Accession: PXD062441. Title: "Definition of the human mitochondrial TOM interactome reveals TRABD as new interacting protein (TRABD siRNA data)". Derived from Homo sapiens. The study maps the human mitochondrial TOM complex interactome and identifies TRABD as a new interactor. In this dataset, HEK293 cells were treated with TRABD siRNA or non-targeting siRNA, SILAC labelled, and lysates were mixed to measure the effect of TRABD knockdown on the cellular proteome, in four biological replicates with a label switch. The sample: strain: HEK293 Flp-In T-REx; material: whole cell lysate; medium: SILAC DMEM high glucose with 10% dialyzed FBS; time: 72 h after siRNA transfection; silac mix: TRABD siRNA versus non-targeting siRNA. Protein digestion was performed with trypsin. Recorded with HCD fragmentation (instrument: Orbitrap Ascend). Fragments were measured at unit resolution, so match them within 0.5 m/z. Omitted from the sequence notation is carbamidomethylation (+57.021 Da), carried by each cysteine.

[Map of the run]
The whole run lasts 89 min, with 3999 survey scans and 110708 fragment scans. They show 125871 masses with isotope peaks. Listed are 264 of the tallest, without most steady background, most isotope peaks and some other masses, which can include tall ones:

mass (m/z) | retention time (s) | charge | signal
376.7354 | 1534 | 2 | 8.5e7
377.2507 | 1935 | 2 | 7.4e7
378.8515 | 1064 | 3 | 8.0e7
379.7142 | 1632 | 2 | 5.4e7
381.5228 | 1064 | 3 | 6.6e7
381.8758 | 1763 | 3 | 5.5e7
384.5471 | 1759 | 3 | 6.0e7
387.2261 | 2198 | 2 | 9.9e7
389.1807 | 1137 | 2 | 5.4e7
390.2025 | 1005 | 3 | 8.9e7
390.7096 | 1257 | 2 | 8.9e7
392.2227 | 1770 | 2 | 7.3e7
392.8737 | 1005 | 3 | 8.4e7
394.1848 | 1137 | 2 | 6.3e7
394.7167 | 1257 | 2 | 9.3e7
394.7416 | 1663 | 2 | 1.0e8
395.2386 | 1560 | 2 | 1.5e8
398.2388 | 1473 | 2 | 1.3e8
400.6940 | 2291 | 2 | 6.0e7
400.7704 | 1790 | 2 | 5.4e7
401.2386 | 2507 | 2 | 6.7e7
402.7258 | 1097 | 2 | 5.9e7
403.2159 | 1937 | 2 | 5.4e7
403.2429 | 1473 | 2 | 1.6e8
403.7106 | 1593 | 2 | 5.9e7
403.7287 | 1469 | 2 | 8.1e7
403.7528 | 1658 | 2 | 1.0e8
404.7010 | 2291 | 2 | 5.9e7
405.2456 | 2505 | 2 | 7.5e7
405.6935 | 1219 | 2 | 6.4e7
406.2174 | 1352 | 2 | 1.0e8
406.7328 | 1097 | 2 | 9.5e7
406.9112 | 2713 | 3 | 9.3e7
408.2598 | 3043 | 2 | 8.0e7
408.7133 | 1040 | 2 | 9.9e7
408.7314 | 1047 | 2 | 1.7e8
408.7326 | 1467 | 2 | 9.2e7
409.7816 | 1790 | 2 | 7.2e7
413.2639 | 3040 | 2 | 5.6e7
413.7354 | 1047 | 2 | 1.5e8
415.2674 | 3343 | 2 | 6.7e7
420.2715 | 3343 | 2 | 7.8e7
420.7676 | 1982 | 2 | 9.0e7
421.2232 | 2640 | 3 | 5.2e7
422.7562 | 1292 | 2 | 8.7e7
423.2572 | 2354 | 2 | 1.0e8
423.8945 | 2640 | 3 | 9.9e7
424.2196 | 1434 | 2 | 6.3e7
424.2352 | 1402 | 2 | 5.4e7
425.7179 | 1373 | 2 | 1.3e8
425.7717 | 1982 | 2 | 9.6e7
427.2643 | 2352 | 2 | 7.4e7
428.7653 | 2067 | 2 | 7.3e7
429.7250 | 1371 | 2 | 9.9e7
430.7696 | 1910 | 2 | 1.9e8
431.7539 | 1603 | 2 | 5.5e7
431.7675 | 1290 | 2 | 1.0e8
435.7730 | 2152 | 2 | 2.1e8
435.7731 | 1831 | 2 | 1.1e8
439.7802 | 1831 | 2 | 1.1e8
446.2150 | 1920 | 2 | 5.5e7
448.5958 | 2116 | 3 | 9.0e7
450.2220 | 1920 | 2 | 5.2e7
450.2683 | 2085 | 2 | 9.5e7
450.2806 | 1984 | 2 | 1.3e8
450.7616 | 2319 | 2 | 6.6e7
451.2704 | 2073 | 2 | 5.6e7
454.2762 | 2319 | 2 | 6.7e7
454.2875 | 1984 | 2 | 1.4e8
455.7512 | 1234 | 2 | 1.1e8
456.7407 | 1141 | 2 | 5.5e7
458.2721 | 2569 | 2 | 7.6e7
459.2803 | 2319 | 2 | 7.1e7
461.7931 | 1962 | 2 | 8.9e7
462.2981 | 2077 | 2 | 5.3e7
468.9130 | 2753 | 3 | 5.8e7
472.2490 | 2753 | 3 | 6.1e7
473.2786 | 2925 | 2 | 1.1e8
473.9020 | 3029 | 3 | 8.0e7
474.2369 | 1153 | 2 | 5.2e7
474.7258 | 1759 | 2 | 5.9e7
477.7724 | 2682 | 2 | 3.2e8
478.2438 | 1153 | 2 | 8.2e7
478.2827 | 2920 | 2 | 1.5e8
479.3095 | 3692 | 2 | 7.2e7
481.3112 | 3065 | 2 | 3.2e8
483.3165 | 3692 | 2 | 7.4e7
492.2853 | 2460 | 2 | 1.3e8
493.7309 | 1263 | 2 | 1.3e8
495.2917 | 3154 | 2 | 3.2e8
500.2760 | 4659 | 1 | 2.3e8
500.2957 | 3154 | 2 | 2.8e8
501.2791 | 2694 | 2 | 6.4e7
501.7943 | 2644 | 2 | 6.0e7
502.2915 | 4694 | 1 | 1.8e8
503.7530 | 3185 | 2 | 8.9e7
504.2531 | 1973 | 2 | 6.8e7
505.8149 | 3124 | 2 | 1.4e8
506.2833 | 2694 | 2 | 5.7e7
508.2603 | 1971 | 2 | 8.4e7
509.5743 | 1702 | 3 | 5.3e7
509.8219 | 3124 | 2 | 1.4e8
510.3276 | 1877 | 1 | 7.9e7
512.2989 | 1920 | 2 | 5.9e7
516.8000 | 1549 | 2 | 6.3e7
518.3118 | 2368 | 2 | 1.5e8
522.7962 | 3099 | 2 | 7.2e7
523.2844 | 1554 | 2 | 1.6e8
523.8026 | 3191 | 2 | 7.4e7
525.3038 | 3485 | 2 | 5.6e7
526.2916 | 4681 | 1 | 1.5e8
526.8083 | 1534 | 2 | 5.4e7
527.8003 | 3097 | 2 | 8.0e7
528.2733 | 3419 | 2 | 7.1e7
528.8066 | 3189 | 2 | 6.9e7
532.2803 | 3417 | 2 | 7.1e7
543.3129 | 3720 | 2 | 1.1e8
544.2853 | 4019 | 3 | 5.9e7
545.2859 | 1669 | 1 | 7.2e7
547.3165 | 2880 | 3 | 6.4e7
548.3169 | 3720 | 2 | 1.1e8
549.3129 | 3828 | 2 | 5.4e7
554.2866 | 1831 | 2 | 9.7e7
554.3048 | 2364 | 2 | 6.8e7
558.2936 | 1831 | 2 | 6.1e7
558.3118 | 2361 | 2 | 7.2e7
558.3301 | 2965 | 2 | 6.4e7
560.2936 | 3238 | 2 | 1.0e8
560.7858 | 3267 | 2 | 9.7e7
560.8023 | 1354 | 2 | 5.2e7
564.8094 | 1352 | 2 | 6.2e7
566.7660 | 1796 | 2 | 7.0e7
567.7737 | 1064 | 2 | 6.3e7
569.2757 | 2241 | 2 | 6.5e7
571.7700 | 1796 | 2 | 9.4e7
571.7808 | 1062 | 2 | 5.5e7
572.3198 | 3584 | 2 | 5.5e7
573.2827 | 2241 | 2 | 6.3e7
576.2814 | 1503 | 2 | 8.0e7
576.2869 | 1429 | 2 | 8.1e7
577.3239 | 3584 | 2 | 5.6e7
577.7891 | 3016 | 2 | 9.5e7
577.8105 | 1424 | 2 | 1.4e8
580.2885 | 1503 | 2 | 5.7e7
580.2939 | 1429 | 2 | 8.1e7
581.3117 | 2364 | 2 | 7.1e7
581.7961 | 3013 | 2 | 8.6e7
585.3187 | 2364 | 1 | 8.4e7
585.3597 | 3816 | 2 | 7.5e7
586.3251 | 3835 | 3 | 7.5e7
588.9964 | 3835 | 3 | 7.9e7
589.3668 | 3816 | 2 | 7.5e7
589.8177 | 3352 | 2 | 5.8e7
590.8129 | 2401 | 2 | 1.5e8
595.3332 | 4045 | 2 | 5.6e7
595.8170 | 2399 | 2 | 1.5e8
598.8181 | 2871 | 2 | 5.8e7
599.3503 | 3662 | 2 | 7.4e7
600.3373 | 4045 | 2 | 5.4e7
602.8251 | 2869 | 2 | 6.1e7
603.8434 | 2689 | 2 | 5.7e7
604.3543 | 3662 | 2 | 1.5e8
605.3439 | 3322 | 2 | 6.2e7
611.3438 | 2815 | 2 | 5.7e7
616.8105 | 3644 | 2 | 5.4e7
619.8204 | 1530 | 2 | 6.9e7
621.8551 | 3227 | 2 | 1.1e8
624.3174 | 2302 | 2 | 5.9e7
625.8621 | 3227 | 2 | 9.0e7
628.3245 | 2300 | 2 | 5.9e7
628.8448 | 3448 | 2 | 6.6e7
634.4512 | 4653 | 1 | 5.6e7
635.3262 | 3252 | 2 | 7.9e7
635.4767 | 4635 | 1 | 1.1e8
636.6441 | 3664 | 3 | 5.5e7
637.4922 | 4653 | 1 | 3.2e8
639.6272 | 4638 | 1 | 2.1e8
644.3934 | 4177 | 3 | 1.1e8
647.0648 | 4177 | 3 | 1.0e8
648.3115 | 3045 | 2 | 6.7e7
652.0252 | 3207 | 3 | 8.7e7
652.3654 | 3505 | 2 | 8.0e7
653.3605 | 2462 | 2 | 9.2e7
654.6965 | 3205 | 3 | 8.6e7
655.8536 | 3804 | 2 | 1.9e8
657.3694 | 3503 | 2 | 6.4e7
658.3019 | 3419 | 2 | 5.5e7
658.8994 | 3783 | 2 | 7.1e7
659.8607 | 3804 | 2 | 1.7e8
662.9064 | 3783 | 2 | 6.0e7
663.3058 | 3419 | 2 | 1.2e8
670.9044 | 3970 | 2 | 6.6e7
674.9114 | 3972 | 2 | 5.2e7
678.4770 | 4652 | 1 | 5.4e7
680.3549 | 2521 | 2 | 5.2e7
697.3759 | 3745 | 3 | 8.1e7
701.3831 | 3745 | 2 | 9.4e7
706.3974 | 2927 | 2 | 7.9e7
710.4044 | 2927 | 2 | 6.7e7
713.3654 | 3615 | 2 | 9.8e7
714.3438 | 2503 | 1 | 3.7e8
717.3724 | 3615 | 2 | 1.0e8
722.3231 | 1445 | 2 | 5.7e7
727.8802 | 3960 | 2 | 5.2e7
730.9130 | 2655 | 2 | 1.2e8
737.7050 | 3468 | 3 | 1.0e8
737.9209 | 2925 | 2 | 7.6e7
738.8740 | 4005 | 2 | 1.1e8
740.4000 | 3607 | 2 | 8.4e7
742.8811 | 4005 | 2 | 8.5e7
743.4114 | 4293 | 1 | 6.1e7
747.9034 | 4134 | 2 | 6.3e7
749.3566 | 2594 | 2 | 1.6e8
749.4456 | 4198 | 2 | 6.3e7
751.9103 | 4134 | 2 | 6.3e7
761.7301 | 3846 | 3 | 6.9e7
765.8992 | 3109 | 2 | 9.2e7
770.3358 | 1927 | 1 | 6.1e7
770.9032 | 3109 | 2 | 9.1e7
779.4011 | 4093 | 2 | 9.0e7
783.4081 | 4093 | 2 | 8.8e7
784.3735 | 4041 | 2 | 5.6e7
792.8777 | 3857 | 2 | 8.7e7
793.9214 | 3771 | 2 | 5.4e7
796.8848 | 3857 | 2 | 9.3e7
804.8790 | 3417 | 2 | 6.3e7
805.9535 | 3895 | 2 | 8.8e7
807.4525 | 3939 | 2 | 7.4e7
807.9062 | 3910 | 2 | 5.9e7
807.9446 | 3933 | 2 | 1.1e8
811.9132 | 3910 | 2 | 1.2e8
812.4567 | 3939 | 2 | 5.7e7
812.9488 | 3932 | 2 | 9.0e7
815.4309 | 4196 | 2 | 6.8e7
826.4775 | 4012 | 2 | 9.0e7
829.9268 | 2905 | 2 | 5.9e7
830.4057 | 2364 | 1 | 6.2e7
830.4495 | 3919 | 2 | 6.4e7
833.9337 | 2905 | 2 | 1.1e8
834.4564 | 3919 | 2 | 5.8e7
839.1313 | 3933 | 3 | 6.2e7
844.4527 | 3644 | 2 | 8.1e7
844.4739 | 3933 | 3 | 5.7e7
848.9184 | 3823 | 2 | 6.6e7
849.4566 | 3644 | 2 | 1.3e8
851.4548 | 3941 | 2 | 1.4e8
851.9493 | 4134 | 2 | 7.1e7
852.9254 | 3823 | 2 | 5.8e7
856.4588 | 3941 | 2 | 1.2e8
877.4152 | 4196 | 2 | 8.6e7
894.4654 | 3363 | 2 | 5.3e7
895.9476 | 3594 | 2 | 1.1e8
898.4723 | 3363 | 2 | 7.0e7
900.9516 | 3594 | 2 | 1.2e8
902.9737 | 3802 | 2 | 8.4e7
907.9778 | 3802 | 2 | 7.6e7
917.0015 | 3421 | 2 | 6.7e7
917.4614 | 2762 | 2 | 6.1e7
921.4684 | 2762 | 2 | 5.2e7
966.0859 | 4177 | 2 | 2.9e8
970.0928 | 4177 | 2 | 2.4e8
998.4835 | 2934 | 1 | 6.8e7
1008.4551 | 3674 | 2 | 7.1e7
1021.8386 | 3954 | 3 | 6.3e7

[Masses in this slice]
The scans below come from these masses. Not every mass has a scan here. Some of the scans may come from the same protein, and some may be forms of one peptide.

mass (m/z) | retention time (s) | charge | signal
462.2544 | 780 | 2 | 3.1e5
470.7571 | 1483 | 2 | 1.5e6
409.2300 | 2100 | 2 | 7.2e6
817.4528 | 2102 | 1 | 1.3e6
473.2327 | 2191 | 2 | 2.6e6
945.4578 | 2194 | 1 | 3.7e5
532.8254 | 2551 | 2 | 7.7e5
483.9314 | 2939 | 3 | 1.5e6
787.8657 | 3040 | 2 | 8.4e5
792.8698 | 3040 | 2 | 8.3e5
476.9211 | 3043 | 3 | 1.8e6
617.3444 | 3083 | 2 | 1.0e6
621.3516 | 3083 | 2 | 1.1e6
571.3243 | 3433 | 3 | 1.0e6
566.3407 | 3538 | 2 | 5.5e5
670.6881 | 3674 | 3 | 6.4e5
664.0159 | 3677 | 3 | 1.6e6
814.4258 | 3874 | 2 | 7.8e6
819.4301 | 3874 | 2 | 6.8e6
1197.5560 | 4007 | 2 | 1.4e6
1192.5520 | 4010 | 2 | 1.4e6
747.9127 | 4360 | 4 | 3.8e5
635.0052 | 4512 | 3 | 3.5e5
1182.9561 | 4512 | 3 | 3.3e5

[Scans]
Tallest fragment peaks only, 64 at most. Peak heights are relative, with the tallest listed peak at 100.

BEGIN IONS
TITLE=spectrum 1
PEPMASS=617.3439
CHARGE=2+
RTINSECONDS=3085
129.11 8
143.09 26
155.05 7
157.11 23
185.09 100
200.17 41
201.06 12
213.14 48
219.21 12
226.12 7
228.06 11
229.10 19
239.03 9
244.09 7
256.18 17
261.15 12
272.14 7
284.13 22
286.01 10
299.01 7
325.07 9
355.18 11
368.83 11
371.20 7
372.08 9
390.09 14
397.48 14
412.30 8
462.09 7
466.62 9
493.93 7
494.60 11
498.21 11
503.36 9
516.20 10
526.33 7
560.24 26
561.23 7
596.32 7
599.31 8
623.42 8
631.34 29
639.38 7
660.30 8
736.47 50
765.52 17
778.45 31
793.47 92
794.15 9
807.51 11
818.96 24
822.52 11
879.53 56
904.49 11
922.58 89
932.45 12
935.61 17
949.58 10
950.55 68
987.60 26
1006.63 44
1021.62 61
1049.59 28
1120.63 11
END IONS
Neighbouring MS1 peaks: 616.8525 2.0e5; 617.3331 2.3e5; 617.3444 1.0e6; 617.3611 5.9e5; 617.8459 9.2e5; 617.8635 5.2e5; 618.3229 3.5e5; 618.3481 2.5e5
Fragment matches:
- 261.15: y2+ +NK
- 390.09: y3+ +E
- 503.36: y4+ +I
- 560.24: y5+ +G
- 631.34: y6+ +A
- 778.45: y7+ +F
- 879.53: y8+ +T
- 950.55: y9+ +A
- 1049.59: y10+ +V
- 1120.63: y11+ +A
- 185.09: b2+ +LA
- 284.13: b3+ +V
- 355.18: b4+ +A
- 129.11: y1-H2O+
- 244.09: y2-NH3+
- 932.45: y9-H2O+
- 157.11: a2+
- 256.18: a3+
- 561.23: y5+ 13C
Hits:
  LAVATFAGIENK - 0.99

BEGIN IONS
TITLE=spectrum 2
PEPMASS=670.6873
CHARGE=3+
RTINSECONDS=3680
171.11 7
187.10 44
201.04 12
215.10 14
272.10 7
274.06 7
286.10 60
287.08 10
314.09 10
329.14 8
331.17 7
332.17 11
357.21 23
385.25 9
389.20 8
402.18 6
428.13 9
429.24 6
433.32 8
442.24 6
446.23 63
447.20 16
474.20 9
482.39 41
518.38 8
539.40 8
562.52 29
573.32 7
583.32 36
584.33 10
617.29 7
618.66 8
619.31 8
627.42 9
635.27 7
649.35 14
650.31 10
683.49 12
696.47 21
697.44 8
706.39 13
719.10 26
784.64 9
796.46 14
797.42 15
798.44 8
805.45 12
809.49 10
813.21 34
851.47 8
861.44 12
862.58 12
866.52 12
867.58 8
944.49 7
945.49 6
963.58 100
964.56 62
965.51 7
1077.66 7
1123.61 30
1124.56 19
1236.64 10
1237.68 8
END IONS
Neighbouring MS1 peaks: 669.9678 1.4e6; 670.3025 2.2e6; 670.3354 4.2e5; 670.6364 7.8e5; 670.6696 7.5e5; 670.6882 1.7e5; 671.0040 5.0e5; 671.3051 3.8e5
Fragment matches:
- 635.27: y5+
- 706.39: y6+ +A
- 805.45: y7+ +V
- 797.42: y14++
- 851.47: b9+
- 1077.66: b11+ +LL
- 539.40: b11++
- 796.46: b16++
- 402.18: y3-NH3+
- 617.29: y5-H2O+
- 627.42: a7+
Hits:
  ASGDSAR(+10)PVLLQVAESAYR(+10) - 0.99

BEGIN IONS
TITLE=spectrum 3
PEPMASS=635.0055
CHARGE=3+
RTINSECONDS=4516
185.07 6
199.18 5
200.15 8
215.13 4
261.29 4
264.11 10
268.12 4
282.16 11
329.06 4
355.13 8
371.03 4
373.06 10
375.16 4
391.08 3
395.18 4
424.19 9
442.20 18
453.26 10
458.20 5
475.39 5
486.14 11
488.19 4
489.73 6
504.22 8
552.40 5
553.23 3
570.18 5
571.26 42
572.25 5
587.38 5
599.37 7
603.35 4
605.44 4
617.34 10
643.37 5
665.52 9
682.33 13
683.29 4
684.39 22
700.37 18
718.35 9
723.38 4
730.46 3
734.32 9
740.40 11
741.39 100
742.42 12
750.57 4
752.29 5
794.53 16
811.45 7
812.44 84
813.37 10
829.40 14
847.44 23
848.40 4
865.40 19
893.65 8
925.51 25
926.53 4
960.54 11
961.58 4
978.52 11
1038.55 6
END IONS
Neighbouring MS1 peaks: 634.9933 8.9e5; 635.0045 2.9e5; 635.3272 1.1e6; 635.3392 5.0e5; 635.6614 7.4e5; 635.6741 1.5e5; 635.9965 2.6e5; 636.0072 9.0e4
Fragment matches:
- 268.12: y2+ +LK(+8)
- 453.26: y4+ +AN
- 552.40: y5+ +V
- 665.52: y6+ +L
- 794.53: y7+ +E
- 893.65: y8+ +V
- 282.16: b3-NH3+
- 617.34: b6-NH3+
- 200.15: a2+
Hits:
  NLATAYDNFVELVANLK(+8) - 0.80

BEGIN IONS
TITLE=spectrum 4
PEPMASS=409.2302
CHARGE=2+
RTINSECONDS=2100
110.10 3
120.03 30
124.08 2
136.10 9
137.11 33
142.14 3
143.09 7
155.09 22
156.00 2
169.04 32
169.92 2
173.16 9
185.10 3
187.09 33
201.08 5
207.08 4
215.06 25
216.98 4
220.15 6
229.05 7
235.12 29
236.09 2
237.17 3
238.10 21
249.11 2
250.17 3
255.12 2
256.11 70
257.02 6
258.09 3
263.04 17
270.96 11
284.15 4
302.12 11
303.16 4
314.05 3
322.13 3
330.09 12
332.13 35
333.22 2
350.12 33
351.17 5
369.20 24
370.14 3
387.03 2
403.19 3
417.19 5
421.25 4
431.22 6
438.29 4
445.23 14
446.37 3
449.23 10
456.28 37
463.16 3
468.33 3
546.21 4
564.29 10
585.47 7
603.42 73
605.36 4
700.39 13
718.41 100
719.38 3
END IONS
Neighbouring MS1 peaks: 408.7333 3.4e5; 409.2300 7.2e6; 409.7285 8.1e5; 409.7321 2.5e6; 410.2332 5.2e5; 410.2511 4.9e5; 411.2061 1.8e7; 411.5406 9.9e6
Fragment matches:
- 155.09: y1+ +K(+8)
- 256.11: y2+ +T
- 369.20: y3+ +I
- 456.28: y4+ +S
- 603.42: y5+ +F
- 302.12: y5++
- 718.41: y6+ +D
- 215.06: b2+ +VD
- 449.23: b4+ +FS
- 137.11: y1-H2O+
- 238.10: y2-H2O+
- 438.29: y4-H2O+
- 700.39: y6-H2O+
- 431.22: b4-H2O+
- 187.09: a2+
- 120.03: imm. F
- 370.14: y3+ 13C
- 719.38: y6+ 13C
Hits:
  VDFSITK(+8) - 0.99

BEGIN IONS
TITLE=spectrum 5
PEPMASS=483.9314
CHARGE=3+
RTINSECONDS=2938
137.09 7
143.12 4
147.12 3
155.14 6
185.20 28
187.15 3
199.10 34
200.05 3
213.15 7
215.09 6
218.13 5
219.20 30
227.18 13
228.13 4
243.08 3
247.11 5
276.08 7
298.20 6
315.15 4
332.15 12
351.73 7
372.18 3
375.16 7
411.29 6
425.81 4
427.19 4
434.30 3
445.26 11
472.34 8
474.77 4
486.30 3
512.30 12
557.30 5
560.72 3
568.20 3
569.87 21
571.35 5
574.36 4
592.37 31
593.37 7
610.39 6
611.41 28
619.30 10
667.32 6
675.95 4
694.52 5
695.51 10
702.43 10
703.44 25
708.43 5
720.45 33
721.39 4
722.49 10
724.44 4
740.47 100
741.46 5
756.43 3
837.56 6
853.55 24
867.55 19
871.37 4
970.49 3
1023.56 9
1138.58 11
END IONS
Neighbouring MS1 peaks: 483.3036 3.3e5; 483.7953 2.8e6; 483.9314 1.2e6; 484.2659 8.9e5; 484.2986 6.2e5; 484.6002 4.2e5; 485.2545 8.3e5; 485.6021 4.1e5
Fragment matches:
- 155.14: y1+ +K(+8)
- 472.34: y4+ +GFL
- 571.35: y5+ +V
- 708.43: y6+ +H
- 837.56: y7+ +E
- 1023.56: y9+ +GE
- 512.30: y9++
- 1138.58: y10+ +D
- 569.87: y10++
- 619.30: y11++ +V
- 675.95: y12++ +L
- 213.15: b2+ +VL
- 427.19: b4+ +VD
- 137.09: y1-H2O+
- 185.20: a2+
- 445.26: y12-H2O+++ or y12-NH3+++
Hits:
  VLVDGEEHVGFLK(+8) - 0.99

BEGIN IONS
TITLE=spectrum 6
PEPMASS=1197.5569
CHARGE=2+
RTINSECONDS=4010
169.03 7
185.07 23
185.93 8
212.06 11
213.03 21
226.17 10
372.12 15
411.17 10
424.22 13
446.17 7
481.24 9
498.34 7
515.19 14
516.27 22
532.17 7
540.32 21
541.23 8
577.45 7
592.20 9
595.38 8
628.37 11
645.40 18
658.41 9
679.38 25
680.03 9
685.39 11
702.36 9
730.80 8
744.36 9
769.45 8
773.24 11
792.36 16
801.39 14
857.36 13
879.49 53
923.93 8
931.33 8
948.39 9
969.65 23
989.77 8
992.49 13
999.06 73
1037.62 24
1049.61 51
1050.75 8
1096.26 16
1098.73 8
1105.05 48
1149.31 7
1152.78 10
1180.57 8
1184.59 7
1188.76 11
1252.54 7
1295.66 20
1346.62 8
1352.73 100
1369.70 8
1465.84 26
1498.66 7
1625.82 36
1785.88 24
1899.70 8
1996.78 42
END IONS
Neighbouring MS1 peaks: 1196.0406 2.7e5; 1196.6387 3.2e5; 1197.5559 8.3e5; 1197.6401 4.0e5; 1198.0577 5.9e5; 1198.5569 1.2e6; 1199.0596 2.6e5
Fragment matches:
- 185.07: y1+ +R(+10)
- 516.27: y4+ +TTE
- 679.38: y5+ +Y
- 792.36: y6+ +L
- 879.49: y7+ +S
- 992.49: y8+ +L
- 1049.61: y9+ +G
- 1295.66: y11+ +VF
- 1352.73: y12+ +G
- 1465.84: y13+ +L
- 1625.82: y14+ +C
- 1785.88: y15+ +C
- 1996.78: y17+ +PN
- 999.06: y17++
- 1105.05: y19++ +PD
- 769.45: b7+
- 498.34: y4-H2O+
- 1096.26: y19-H2O++
- 169.03: b2-NH3+
- 592.20: b6-NH3+
- 1180.57: b11-H2O+
- 1498.66: b14-NH3+
- 1188.76: precursor-H2O++
- 1050.75: y9+ 13C
Hits:
  ANPDPNCCLGVFGLSLYTTER(+10) - 0.99

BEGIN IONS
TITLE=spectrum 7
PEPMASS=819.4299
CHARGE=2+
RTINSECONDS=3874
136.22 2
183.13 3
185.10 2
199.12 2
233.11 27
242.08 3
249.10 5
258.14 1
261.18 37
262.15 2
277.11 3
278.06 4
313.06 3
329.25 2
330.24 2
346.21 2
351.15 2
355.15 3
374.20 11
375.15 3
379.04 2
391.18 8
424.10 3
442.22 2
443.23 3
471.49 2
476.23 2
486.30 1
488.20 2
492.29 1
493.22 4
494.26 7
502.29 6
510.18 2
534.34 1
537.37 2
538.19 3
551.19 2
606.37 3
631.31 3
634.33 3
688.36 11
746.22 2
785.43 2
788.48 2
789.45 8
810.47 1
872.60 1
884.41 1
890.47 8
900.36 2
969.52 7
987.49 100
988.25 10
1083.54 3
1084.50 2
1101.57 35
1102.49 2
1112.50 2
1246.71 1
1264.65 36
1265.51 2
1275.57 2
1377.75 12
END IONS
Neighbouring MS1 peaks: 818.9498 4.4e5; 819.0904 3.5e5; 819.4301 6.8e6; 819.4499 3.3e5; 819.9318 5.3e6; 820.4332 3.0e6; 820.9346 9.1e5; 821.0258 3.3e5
Fragment matches:
- 185.10: y1+ +R(+10)
- 242.08: y2+ +G
- 355.15: y3+ +L
- 502.29: y4+ +F
- 631.31: y5+ +E
- 688.36: y6+ +G
- 789.45: y7+ +T
- 890.47: y8+ +T
- 987.49: y9+ +P
- 494.26: y9++
- 1101.57: y10+ +N
- 1264.65: y11+ +Y
- 1377.75: y12+ +I
- 261.18: b2+ +LF
- 374.20: b3+ +I
- 969.52: y9-H2O+
- 1083.54: y10-H2O+
- 634.33: b5-NH3+
- 233.11: a2+
- 375.15: b3+ 13C
- 1102.49: y10+ 13C
- 1265.51: y11+ 13C
Hits:
  LFIYNPTTGEFLGR(+10) - 0.99

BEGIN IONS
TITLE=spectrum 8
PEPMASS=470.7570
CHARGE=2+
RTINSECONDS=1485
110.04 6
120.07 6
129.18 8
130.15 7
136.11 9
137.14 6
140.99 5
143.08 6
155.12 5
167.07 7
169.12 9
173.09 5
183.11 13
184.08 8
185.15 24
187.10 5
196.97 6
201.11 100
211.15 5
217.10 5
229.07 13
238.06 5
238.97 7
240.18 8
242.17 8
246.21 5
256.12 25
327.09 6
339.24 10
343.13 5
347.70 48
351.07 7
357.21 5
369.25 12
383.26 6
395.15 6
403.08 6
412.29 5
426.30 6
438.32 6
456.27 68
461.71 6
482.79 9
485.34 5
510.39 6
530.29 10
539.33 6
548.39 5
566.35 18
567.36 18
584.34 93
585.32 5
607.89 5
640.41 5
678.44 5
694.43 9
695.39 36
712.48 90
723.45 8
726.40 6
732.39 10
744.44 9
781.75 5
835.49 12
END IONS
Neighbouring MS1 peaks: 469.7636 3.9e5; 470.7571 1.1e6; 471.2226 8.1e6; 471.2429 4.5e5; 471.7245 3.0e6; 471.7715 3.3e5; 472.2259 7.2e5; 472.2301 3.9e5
Fragment matches:
- 185.15: y1+ +R(+10)
- 256.12: y2+ +A
- 369.25: y3+ +I
- 456.27: y4+ +S
- 584.34: y5+ +Q
- 712.48: y6+ +Q
- 229.07: b2+ +DL
- 357.21: b3+ +Q
- 485.34: b4+ +Q
- 167.07: y1-H2O+
- 438.32: y4-H2O+
- 566.35: y5-H2O+
- 567.36: y5-NH3+
- 694.43: y6-H2O+
- 695.39: y6-NH3+
- 347.70: y6-H2O++
- 211.15: b2-H2O+
- 339.24: b3-H2O+
- 201.11: a2+
- 585.32: y5+ 13C
Hits:
  DLQQSIAR(+10) - 0.99

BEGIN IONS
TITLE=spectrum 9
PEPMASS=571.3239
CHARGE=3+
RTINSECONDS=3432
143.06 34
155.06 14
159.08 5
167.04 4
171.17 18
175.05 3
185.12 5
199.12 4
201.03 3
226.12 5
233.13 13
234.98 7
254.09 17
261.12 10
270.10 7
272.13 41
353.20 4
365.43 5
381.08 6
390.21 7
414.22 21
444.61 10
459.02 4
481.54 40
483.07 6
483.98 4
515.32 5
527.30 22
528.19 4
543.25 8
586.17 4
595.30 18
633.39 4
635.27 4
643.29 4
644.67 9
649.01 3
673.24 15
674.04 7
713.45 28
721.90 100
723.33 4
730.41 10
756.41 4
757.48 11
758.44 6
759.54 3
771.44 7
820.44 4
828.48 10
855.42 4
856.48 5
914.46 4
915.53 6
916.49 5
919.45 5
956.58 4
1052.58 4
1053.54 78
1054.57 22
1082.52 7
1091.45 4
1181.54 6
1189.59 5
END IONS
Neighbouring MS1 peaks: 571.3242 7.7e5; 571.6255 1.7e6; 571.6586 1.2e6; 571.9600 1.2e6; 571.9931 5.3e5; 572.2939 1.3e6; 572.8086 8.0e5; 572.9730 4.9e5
Fragment matches:
- 185.12: y1+ +R(+10)
- 414.22: y4+ +SAA
- 527.30: y5+ +I
- 713.45: y6+ +W
- 828.48: y7+ +D
- 956.58: y8+ +Q
- 1053.54: y9+ +P
- 1189.59: y10+ +K(+8)
- 595.30: y10++
- 644.67: y11++ +V
- 673.24: y12++ +G
- 721.90: y13++ +P
- 481.54: y13+++
- 771.44: y14++ +V
- 171.17: b2+ +AV
- 270.10: b3+ +V
- 756.41: b8+
- 143.06: a2+
- 159.08: imm. W
- 528.19: y5+ 13C
- 1054.57: y9+ 13C
Hits:
  AVVPGVK(+8)PQDWISAAR(+10) - 0.99

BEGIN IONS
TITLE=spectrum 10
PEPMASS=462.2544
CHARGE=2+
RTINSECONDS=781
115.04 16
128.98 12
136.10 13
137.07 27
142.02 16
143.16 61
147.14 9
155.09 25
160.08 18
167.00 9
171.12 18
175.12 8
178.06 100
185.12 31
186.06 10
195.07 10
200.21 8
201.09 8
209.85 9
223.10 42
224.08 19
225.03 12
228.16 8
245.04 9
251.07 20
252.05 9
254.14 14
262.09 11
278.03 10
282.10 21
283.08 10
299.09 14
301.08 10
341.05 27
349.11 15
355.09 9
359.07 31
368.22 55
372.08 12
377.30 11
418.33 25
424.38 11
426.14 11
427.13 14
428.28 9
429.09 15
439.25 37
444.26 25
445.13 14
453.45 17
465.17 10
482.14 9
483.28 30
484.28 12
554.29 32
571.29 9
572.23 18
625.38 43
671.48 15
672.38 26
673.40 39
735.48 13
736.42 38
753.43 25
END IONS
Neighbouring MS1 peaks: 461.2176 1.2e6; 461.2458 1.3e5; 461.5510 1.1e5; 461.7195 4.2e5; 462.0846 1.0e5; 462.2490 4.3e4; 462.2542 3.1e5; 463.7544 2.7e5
Fragment matches:
- 155.09: y1+ +K(+8)
- 254.14: y2+ +V
- 439.25: y4+ +GQ
- 554.29: y5+ +D
- 625.38: y6+ +A
- 753.43: y7+ +Q
- 377.30: y7++
- 171.12: b2+ +AV
- 299.09: b3+ +Q
- 137.07: y1-H2O+
- 282.10: b3-NH3+
- 143.16: a2+
- 453.45: precursor-H2O++
Hits:
  AVQADGQVK(+8) - 0.99

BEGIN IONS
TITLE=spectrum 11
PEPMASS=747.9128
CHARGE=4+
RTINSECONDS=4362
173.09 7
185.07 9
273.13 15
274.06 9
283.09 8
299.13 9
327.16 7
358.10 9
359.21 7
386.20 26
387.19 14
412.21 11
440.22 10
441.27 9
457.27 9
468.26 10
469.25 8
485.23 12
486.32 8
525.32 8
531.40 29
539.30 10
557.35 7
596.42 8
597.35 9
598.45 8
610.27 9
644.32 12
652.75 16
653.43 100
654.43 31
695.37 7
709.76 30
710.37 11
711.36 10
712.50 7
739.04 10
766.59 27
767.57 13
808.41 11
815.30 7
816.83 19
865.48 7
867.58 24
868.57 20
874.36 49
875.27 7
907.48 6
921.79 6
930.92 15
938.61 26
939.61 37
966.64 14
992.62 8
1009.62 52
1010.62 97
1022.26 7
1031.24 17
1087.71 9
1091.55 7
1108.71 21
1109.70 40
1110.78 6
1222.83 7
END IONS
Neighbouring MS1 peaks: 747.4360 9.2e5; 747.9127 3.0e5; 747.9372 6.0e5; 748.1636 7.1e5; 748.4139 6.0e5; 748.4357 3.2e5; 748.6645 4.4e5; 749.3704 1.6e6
Fragment matches:
- 185.07: y1+ +R(+10)
- 531.40: y4+ +K(+8)PL
- 1010.62: y8+
- 653.43: y11++ +PPT
- 709.76: y12++ +L
- 766.59: y13++ +I
- 816.83: y14++ +T
- 874.36: y15++ +D
- 966.64: y17++ +AL
- 1031.24: y18++ +E
- 1087.71: y19++ +L
- 815.30: b9+
- 939.61: b19++
- 992.62: y8-H2O+
- 1022.26: y18-H2O++
- 283.09: b3-H2O+
- 597.35: b7-H2O+
- 273.13: a3+
Hits:
  EGNASGVSLLEALDTILPPTR(+10)PTDK(+8)PLR(+10) - 0.90

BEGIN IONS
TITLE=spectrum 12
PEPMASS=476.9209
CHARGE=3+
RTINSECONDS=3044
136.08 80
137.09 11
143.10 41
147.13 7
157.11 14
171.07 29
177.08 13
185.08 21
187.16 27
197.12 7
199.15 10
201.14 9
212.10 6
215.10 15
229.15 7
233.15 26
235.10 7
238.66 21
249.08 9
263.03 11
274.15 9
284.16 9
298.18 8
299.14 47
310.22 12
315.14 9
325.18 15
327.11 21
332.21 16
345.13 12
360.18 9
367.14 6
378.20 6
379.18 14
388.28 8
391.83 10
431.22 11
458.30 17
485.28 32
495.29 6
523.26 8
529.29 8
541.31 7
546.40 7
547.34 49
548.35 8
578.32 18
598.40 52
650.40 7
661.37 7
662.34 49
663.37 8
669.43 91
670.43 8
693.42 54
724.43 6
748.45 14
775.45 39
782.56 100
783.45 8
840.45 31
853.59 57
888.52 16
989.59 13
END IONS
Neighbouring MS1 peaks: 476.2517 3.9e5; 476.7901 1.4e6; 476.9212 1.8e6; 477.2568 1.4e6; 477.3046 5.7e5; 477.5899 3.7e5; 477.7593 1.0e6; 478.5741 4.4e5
Fragment matches:
- 185.08: y1+ +R(+10)
- 379.18: y3+ +GH
- 238.66: y4++ +P
- 547.34: y5+ +A
- 274.15: y5++
- 662.34: y6+ +D
- 775.45: y7+ +I
- 388.28: y7++
- 888.52: y8+ +I
- 989.59: y9+ +T
- 495.29: y9++
- 327.11: b2+ +YY
- 541.31: b4+ +IT
- 458.30: y4-H2O+
- 529.29: y5-H2O+
- 523.26: b4-H2O+
- 299.14: a2+
- 136.08: imm. Y
- 548.35: y5+ 13C
- 663.37: y6+ 13C
Hits:
  YYITIIDAPGHR(+10) - 0.99

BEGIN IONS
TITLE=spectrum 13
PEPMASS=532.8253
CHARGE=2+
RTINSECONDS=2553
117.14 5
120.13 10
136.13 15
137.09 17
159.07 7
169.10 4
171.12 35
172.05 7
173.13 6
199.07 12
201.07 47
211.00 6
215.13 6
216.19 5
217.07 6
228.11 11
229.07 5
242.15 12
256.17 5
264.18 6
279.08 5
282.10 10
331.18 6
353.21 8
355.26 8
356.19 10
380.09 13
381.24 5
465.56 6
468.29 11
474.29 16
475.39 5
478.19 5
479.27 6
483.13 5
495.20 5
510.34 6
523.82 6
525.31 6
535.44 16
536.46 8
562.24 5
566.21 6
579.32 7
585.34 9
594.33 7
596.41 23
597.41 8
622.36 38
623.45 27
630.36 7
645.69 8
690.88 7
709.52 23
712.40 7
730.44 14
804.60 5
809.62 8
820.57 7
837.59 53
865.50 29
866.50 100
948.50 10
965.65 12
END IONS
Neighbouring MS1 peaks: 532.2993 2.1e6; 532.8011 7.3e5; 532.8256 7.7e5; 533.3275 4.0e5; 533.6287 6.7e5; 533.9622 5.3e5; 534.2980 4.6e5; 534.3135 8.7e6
Fragment matches:
- 242.15: y2+ +GR(+10)
- 355.26: y3+ +L
- 468.29: y4+ +L
- 596.41: y5+ +Q
- 709.52: y6+ +I
- 837.59: y7+ +Q
- 965.65: y8+ +Q
- 228.11: b2+ +VQ
- 356.19: b3+ +Q
- 820.57: y7-NH3+
- 948.50: y8-NH3+
- 523.82: precursor-H2O++
Hits:
  VQQIQLLGR(+10) - 0.99

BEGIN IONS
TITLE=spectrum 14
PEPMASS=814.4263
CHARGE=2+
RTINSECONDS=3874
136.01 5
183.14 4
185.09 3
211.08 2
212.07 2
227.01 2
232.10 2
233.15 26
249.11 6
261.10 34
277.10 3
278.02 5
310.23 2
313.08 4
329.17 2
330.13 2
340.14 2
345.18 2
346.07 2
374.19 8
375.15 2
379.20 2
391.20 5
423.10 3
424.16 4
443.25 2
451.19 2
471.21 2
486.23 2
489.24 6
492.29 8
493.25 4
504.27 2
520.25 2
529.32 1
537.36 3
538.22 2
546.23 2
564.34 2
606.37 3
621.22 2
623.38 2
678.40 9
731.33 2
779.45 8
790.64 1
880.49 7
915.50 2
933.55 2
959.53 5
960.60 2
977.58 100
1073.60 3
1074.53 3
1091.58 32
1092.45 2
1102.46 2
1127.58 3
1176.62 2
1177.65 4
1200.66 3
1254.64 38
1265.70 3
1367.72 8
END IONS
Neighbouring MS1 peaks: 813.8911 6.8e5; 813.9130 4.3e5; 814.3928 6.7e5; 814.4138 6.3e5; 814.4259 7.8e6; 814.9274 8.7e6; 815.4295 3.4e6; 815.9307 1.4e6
Relative to scan 7, the neutral mass is about 10.01 Da lighter. The peaks in common include that scan's b2+ and b3+. Shifted by that mass: scan 7's y2+ to 232.10, y3+ to 345.18, y4+ to 492.29, y5+ to 621.22, y6+ to 678.40.
Fragment matches:
- 232.10: y2+ +GR
- 345.18: y3+ +L
- 492.29: y4+ +F
- 621.22: y5+ +E
- 678.40: y6+ +G
- 779.45: y7+ +T
- 880.49: y8+ +T
- 977.58: y9+ +P
- 489.24: y9++
- 1091.58: y10+ +N
- 1254.64: y11+ +Y
- 1367.72: y12+ +I
- 261.10: b2+ +LF
- 374.19: b3+ +I
- 537.36: b4+ +Y
- 959.53: y9-H2O+
- 1073.60: y10-H2O+
- 1074.53: y10-NH3+
- 1265.70: b11-H2O+
- 233.15: a2+
- 136.01: imm. Y
- 375.15: b3+ 13C
- 960.60: y9-H2O+ 13C
- 1092.45: y10+ 13C
Hits:
  LFIYNPTTGEFLGR - 0.99

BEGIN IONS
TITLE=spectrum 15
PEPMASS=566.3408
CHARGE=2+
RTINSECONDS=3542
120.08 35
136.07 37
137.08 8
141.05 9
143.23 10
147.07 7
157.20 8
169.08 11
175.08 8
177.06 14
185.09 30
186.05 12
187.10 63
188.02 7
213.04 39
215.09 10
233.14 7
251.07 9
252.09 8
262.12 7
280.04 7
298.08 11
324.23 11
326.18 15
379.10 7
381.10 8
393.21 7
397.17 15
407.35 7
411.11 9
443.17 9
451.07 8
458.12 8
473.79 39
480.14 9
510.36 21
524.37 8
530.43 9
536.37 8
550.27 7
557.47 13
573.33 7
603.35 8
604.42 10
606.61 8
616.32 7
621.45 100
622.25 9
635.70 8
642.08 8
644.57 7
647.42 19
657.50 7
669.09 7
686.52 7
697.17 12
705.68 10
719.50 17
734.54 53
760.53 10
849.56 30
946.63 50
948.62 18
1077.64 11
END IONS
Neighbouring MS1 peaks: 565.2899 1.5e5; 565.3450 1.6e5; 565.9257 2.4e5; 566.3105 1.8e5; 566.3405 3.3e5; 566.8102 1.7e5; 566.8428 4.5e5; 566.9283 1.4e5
Fragment matches:
- 185.09: y1+ +R(+10)
- 298.08: y2+ +I
- 524.37: y4+ +IL
- 621.45: y5+ +P
- 734.54: y6+ +L
- 849.56: y7+ +D
- 946.63: y8+ +P
- 473.79: y8++
- 393.21: y3-H2O+
- 603.35: y5-H2O+
- 604.42: y5-NH3+
- 169.08: b2-NH3+
- 381.10: b4-NH3+
- 557.47: precursor-H2O++
Hits:
  ANPDLPILIR(+10) - 0.99

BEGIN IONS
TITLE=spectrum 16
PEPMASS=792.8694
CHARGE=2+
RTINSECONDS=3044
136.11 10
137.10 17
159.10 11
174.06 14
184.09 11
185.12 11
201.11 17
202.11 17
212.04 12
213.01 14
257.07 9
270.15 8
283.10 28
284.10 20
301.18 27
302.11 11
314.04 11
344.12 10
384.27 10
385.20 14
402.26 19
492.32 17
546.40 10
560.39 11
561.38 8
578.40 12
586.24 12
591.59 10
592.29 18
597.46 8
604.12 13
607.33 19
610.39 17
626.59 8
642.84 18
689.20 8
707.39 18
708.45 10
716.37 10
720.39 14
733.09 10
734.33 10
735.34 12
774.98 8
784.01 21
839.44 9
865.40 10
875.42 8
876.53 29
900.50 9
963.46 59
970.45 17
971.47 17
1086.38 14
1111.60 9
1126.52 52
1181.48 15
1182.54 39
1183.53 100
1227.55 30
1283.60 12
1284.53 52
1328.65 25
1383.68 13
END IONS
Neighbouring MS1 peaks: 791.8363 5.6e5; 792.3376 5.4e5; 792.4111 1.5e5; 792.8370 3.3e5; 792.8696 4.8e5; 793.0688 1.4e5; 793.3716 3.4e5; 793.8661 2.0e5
Fragment matches:
- 185.12: y1+ +R(+10)
- 492.32: y3+ +CF
- 607.33: y4+ +D
- 720.39: y5+ +I
- 876.53: y7+ +GV
- 963.46: y8+ +S
- 1126.52: y9+ +Y
- 1227.55: y10+ +T
- 1328.65: y11+ +T
- 257.07: b3+ +AGQ
- 865.40: b9+
- 1383.68: b13-NH3+
- 784.01: precursor-H2O++
- 136.11: imm. Y
Hits:
  AGQTTYSGVIDCFR(+10) - 0.99

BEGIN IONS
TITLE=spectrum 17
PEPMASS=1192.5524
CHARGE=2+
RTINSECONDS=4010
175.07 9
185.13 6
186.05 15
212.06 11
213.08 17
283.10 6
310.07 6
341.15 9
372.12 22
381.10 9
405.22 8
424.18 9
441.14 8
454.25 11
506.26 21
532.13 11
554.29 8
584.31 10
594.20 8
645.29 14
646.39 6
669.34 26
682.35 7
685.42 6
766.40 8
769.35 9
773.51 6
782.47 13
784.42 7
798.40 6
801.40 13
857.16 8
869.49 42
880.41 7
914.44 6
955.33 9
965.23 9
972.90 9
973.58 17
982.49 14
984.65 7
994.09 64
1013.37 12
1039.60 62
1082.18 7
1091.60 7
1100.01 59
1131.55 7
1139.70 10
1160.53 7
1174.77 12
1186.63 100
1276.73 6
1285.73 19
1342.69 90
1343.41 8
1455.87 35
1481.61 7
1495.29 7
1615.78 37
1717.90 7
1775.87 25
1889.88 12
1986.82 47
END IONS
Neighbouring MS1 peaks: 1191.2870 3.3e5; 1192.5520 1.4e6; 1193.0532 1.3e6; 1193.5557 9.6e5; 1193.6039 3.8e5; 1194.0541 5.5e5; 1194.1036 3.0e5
Compared with scan 6, this peptide measures about 10.01 Da lighter. Shared peaks include that scan's b7+. Moved by the same mass: scan 6's y1+ to 175.07, y4+ to 506.26, y5+ to 669.34, y6+ to 782.47, y7+ to 869.49.
Fragment matches:
- 175.07: y1+ +R
- 405.22: y3+ +TE
- 506.26: y4+ +T
- 669.34: y5+ +Y
- 782.47: y6+ +L
- 869.49: y7+ +S
- 982.49: y8+ +L
- 1039.60: y9+ +G
- 1186.63: y10+ +F
- 1285.73: y11+ +V
- 1342.69: y12+ +G
- 1455.87: y13+ +L
- 1615.78: y14+ +C
- 1775.87: y15+ +C
- 1889.88: y16+ +N
- 1986.82: y17+ +P
- 994.09: y17++
- 1100.01: y19++ +PD
- 186.05: b2+ +AN
- 283.10: b3+ +P
- 769.35: b7+
- 381.10: b4-NH3+
Hits:
  ANPDPNCCLGVFGLSLYTTER - 0.99

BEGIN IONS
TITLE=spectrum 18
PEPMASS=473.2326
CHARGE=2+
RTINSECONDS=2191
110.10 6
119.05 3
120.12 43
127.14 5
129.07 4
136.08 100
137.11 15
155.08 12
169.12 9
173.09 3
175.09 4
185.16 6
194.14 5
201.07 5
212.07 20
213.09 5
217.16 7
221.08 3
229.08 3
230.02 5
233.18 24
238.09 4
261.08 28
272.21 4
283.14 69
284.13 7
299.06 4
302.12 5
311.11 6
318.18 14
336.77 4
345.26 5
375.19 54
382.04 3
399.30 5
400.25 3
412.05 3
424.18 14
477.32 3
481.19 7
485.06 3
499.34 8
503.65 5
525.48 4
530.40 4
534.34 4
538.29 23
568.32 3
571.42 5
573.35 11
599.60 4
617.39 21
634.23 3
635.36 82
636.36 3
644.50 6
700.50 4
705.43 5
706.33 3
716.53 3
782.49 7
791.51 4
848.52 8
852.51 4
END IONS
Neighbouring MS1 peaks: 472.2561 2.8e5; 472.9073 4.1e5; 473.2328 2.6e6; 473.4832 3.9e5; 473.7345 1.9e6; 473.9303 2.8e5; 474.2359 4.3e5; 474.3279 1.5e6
Fragment matches:
- 155.08: y1+ +K(+8)
- 212.07: y2+ +G
- 375.19: y3+ +Y
- 538.29: y4+ +Y
- 635.36: y5+ +P
- 318.18: y5++
- 311.11: b2+ +YF
- 194.14: y2-H2O+
- 283.14: a2+
- 120.12: imm. F
- 636.36: y5+ 13C
Hits:
  YFPYYGK(+8) - 0.99

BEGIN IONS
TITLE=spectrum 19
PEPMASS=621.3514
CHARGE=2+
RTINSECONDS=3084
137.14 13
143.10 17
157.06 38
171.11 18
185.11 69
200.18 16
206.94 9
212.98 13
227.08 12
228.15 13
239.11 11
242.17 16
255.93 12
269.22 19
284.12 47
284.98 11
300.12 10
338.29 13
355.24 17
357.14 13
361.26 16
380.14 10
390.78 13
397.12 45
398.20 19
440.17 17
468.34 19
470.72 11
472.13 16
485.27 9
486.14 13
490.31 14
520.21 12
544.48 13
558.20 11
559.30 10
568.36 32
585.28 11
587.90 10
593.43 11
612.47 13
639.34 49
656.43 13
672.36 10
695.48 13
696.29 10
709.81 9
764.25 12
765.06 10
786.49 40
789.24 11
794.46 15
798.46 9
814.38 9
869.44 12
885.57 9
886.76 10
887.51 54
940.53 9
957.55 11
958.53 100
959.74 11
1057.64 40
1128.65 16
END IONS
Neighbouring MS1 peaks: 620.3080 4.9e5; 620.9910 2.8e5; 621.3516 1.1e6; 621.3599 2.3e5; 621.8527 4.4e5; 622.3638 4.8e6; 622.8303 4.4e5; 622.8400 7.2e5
Against scan 1, the neutral mass is about 8.02 Da heavier. The peaks in common include that scan's b2+, b3+ and b4+. Moved by the same mass: that scan's y2+ to 269.22, y3+ to 398.20, y5+ to 568.36, y6+ to 639.34, y7+ to 786.49.
Fragment matches:
- 269.22: y2+ +NK(+8)
- 398.20: y3+ +E
- 568.36: y5+ +GI
- 639.34: y6+ +A
- 786.49: y7+ +F
- 887.51: y8+ +T
- 958.53: y9+ +A
- 1057.64: y10+ +V
- 1128.65: y11+ +A
- 185.11: b2+ +LA
- 284.12: b3+ +V
- 355.24: b4+ +A
- 137.14: y1-H2O+
- 869.44: y8-H2O+
- 940.53: y9-H2O+
- 585.28: b6-H2O+
- 656.43: b7-H2O+
- 157.06: a2+
- 612.47: precursor-H2O++
Hits:
  LAVATFAGIENK(+8) - 0.99

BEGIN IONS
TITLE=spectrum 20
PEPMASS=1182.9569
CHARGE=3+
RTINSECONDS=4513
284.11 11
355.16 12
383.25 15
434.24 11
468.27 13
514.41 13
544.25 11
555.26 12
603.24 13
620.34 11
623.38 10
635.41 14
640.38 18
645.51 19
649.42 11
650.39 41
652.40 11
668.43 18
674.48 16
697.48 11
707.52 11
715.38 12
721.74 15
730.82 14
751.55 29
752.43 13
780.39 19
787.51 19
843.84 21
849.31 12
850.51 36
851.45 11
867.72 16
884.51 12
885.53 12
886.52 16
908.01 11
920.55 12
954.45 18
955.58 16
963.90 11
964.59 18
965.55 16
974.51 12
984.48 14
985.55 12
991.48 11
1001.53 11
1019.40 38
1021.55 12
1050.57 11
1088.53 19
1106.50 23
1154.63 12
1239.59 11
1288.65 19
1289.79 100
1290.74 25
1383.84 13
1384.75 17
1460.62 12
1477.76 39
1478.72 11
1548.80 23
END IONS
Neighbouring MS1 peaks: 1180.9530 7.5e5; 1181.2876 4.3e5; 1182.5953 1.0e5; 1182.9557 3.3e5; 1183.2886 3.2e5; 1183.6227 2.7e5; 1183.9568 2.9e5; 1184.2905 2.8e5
Fragment matches:
- 650.39: y6+
- 751.55: y7+ +T
- 850.51: y8+ +V
- 1050.57: y10+ +SL
- 1289.79: y13+ +PAA
- 645.51: y13++
- 1477.76: y15+ +GM
- 1548.80: y16+ +A
- 620.34: b6+
- 1019.40: b10+
- 1106.50: b11+ +S
- 1460.62: b15+
- 908.01: b19++
- 886.52: y19-H2O++
- 603.24: b6-NH3+
- 1088.53: b11-H2O+
- 752.43: y7+ 13C
- 851.45: y8+ 13C
- 1290.74: y13+ 13C
- 1478.72: y15+ 13C
Hits:
  ASFANEDGQVSPGSLLLAGAIAGMPAASLVTPADVIK(+8) - 0.90

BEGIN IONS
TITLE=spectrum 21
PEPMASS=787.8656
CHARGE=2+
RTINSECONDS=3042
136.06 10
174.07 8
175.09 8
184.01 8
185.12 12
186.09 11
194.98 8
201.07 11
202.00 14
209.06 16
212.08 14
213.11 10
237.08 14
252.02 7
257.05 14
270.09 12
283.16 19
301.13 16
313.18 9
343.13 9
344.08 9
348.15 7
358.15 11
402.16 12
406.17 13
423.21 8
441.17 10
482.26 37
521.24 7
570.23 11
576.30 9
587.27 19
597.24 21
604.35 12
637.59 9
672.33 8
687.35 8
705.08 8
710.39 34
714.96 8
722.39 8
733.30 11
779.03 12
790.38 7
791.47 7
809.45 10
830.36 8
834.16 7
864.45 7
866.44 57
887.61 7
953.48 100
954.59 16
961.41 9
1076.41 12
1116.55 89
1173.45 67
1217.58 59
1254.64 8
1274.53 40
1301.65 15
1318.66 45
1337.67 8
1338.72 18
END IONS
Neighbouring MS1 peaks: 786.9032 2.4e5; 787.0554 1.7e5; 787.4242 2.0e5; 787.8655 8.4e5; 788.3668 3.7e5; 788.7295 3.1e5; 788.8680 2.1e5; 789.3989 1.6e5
Relative to scan 16, this peptide measures about 10.01 Da lighter. Shared peaks include scan 16's b3+. Moved by the same mass: that scan's y3+ to 482.26, y4+ to 597.24, y5+ to 710.39, y7+ to 866.44, y8+ to 953.48.
Fragment matches:
- 482.26: y3+ +CFR
- 597.24: y4+ +D
- 710.39: y5+ +I
- 809.45: y6+ +V
- 866.44: y7+ +G
- 953.48: y8+ +S
- 1116.55: y9+ +Y
- 1217.58: y10+ +T
- 1318.66: y11+ +T
- 257.05: b3+ +AGQ
- 358.15: b4+ +T
- 1301.65: y11-NH3+
- 714.96: y12-H2O++
- 441.17: b5-H2O+
- 604.35: b6-H2O+
- 961.41: b10-NH3+
- 779.03: precursor-H2O++
- 136.06: imm. Y
- 954.59: y8+ 13C
Hits:
  AGQTTYSGVIDCFR - 0.99

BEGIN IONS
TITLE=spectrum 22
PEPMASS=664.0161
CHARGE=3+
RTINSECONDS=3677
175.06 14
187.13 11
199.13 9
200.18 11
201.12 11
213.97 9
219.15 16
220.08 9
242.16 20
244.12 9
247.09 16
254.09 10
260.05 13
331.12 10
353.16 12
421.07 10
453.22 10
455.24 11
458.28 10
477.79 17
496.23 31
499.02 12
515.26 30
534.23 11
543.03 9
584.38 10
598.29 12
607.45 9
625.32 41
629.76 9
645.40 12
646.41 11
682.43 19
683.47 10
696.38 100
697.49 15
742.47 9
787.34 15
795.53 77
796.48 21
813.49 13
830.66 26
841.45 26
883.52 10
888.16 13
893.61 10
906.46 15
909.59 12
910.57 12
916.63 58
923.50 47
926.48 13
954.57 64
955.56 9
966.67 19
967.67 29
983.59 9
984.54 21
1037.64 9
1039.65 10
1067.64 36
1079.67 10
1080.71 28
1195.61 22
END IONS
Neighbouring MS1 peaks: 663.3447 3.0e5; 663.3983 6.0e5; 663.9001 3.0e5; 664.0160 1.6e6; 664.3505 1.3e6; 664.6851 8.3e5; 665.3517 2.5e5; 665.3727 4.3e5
Fragment matches:
- 175.06: y1+ +R
- 496.23: y4+ +SAY
- 625.32: y5+ +E
- 696.38: y6+ +A
- 795.53: y7+ +V
- 923.50: y8+ +Q
- 830.66: y15++
- 888.16: y16++ +D
- 916.63: y17++ +G
- 331.12: b4+
- 645.40: b7+ +SAR
- 841.45: b9+ +PV
- 954.57: b10+ +L
- 477.79: b10++
- 1067.64: b11+ +L
- 1195.61: b12+ +Q
- 598.29: b12++
- 906.46: y8-NH3+
- 742.47: b8+ or y13-H2O++
- 697.49: y6+ 13C
- 796.48: y7+ 13C
- 955.56: b10+ 13C
Hits:
  ASGDSARPVLLQVAESAYR - 0.99

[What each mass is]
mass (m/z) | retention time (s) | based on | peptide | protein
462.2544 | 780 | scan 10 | AVQADGQVK(+8) | PDCD6IP
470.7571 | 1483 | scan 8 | DLQQSIAR(+10) | PDCD6IP
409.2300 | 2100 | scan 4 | VDFSITK(+8) | TRA2B
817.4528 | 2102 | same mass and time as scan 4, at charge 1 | VDFSITK(+8) | TRA2B
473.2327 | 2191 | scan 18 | YFPYYGK(+8) | ATP1B3 (or a close relative)
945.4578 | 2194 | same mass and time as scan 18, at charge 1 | YFPYYGK(+8) | ATP1B3 (or a close relative)
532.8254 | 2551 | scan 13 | VQQIQLLGR(+10) | GOPC
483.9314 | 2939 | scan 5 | VLVDGEEHVGFLK(+8) | EMC7
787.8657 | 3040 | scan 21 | AGQTTYSGVIDCFR | SLC25A13 (or a close relative)
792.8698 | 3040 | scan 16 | AGQTTYSGVIDCFR(+10) | SLC25A13 (or a close relative)
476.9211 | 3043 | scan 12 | YYITIIDAPGHR(+10) | EEF1A2
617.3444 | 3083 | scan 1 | LAVATFAGIENK | SLC25A13
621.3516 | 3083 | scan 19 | LAVATFAGIENK(+8) | SLC25A13
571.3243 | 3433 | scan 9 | AVVPGVK(+8)PQDWISAAR(+10) | EMC7
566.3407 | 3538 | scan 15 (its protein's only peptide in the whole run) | ANPDLPILIR(+10) | NDUFA2 (rests on one peptide)
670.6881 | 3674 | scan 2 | ASGDSAR(+10)PVLLQVAESAYR(+10) | SLC25A13
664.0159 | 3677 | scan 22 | ASGDSARPVLLQVAESAYR | SLC25A13
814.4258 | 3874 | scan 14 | LFIYNPTTGEFLGR | ATP1B3
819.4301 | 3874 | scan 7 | LFIYNPTTGEFLGR(+10) | ATP1B3
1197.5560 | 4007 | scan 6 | ANPDPNCCLGVFGLSLYTTER(+10) | TRA2B
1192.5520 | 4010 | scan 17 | ANPDPNCCLGVFGLSLYTTER | TRA2B
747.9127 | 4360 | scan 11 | EGNASGVSLLEALDTILPPTR(+10)PTDK(+8)PLR(+10) | EEF1A2
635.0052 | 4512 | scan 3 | NLATAYDNFVELVANLK(+8) (uncertain) | PDCD6IP, if the peptide is right
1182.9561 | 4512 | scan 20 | ASFANEDGQVSPGSLLLAGAIAGMPAASLVTPADVIK(+8) | SLC25A13

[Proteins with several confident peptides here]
- Scans 1, 2, 16, 19, 20, 21 and 22: 4 peptides of Electrogenic aspartate/glutamate antiporter SLC25A13, mitochondrial (SLC25A13, Q9UJS0). These scans cover residues 313-331, 509-545, 554-567 and 642-653 of its 675 residues. 1 of the peptides could also come from a close relative.
- Scans 4, 6 and 17: 2 peptides of Transformer-2 protein homolog beta (TRA2B, P62995). These scans cover residues 112-132 and 191-197 of its 288 residues.
- Scans 5 and 9: 2 peptides of Endoplasmic reticulum membrane protein complex subunit 7 (EMC7, Q9NPA0). These scans cover residues 51-79 of its 242 residues.
- Scans 7, 14 and 18: 2 peptides of Sodium/potassium-transporting ATPase subunit beta-3 (ATP1B3, P54709). These scans cover residues 18-31 and 214-220 of its 279 residues. 1 of the peptides could also come from a close relative.
- Scans 8 and 10: 2 peptides of Programmed cell death 6-interacting protein (PDCD6IP, Q8WUM4). These scans cover residues 502-510 and 708-715 of its 868 residues. Scan 3 may belong here too.
- Scans 11 and 12: 2 peptides of Elongation factor 1-alpha 2 (EEF1A2, Q05639). These scans cover residues 85-96 and 220-247 of its 463 residues.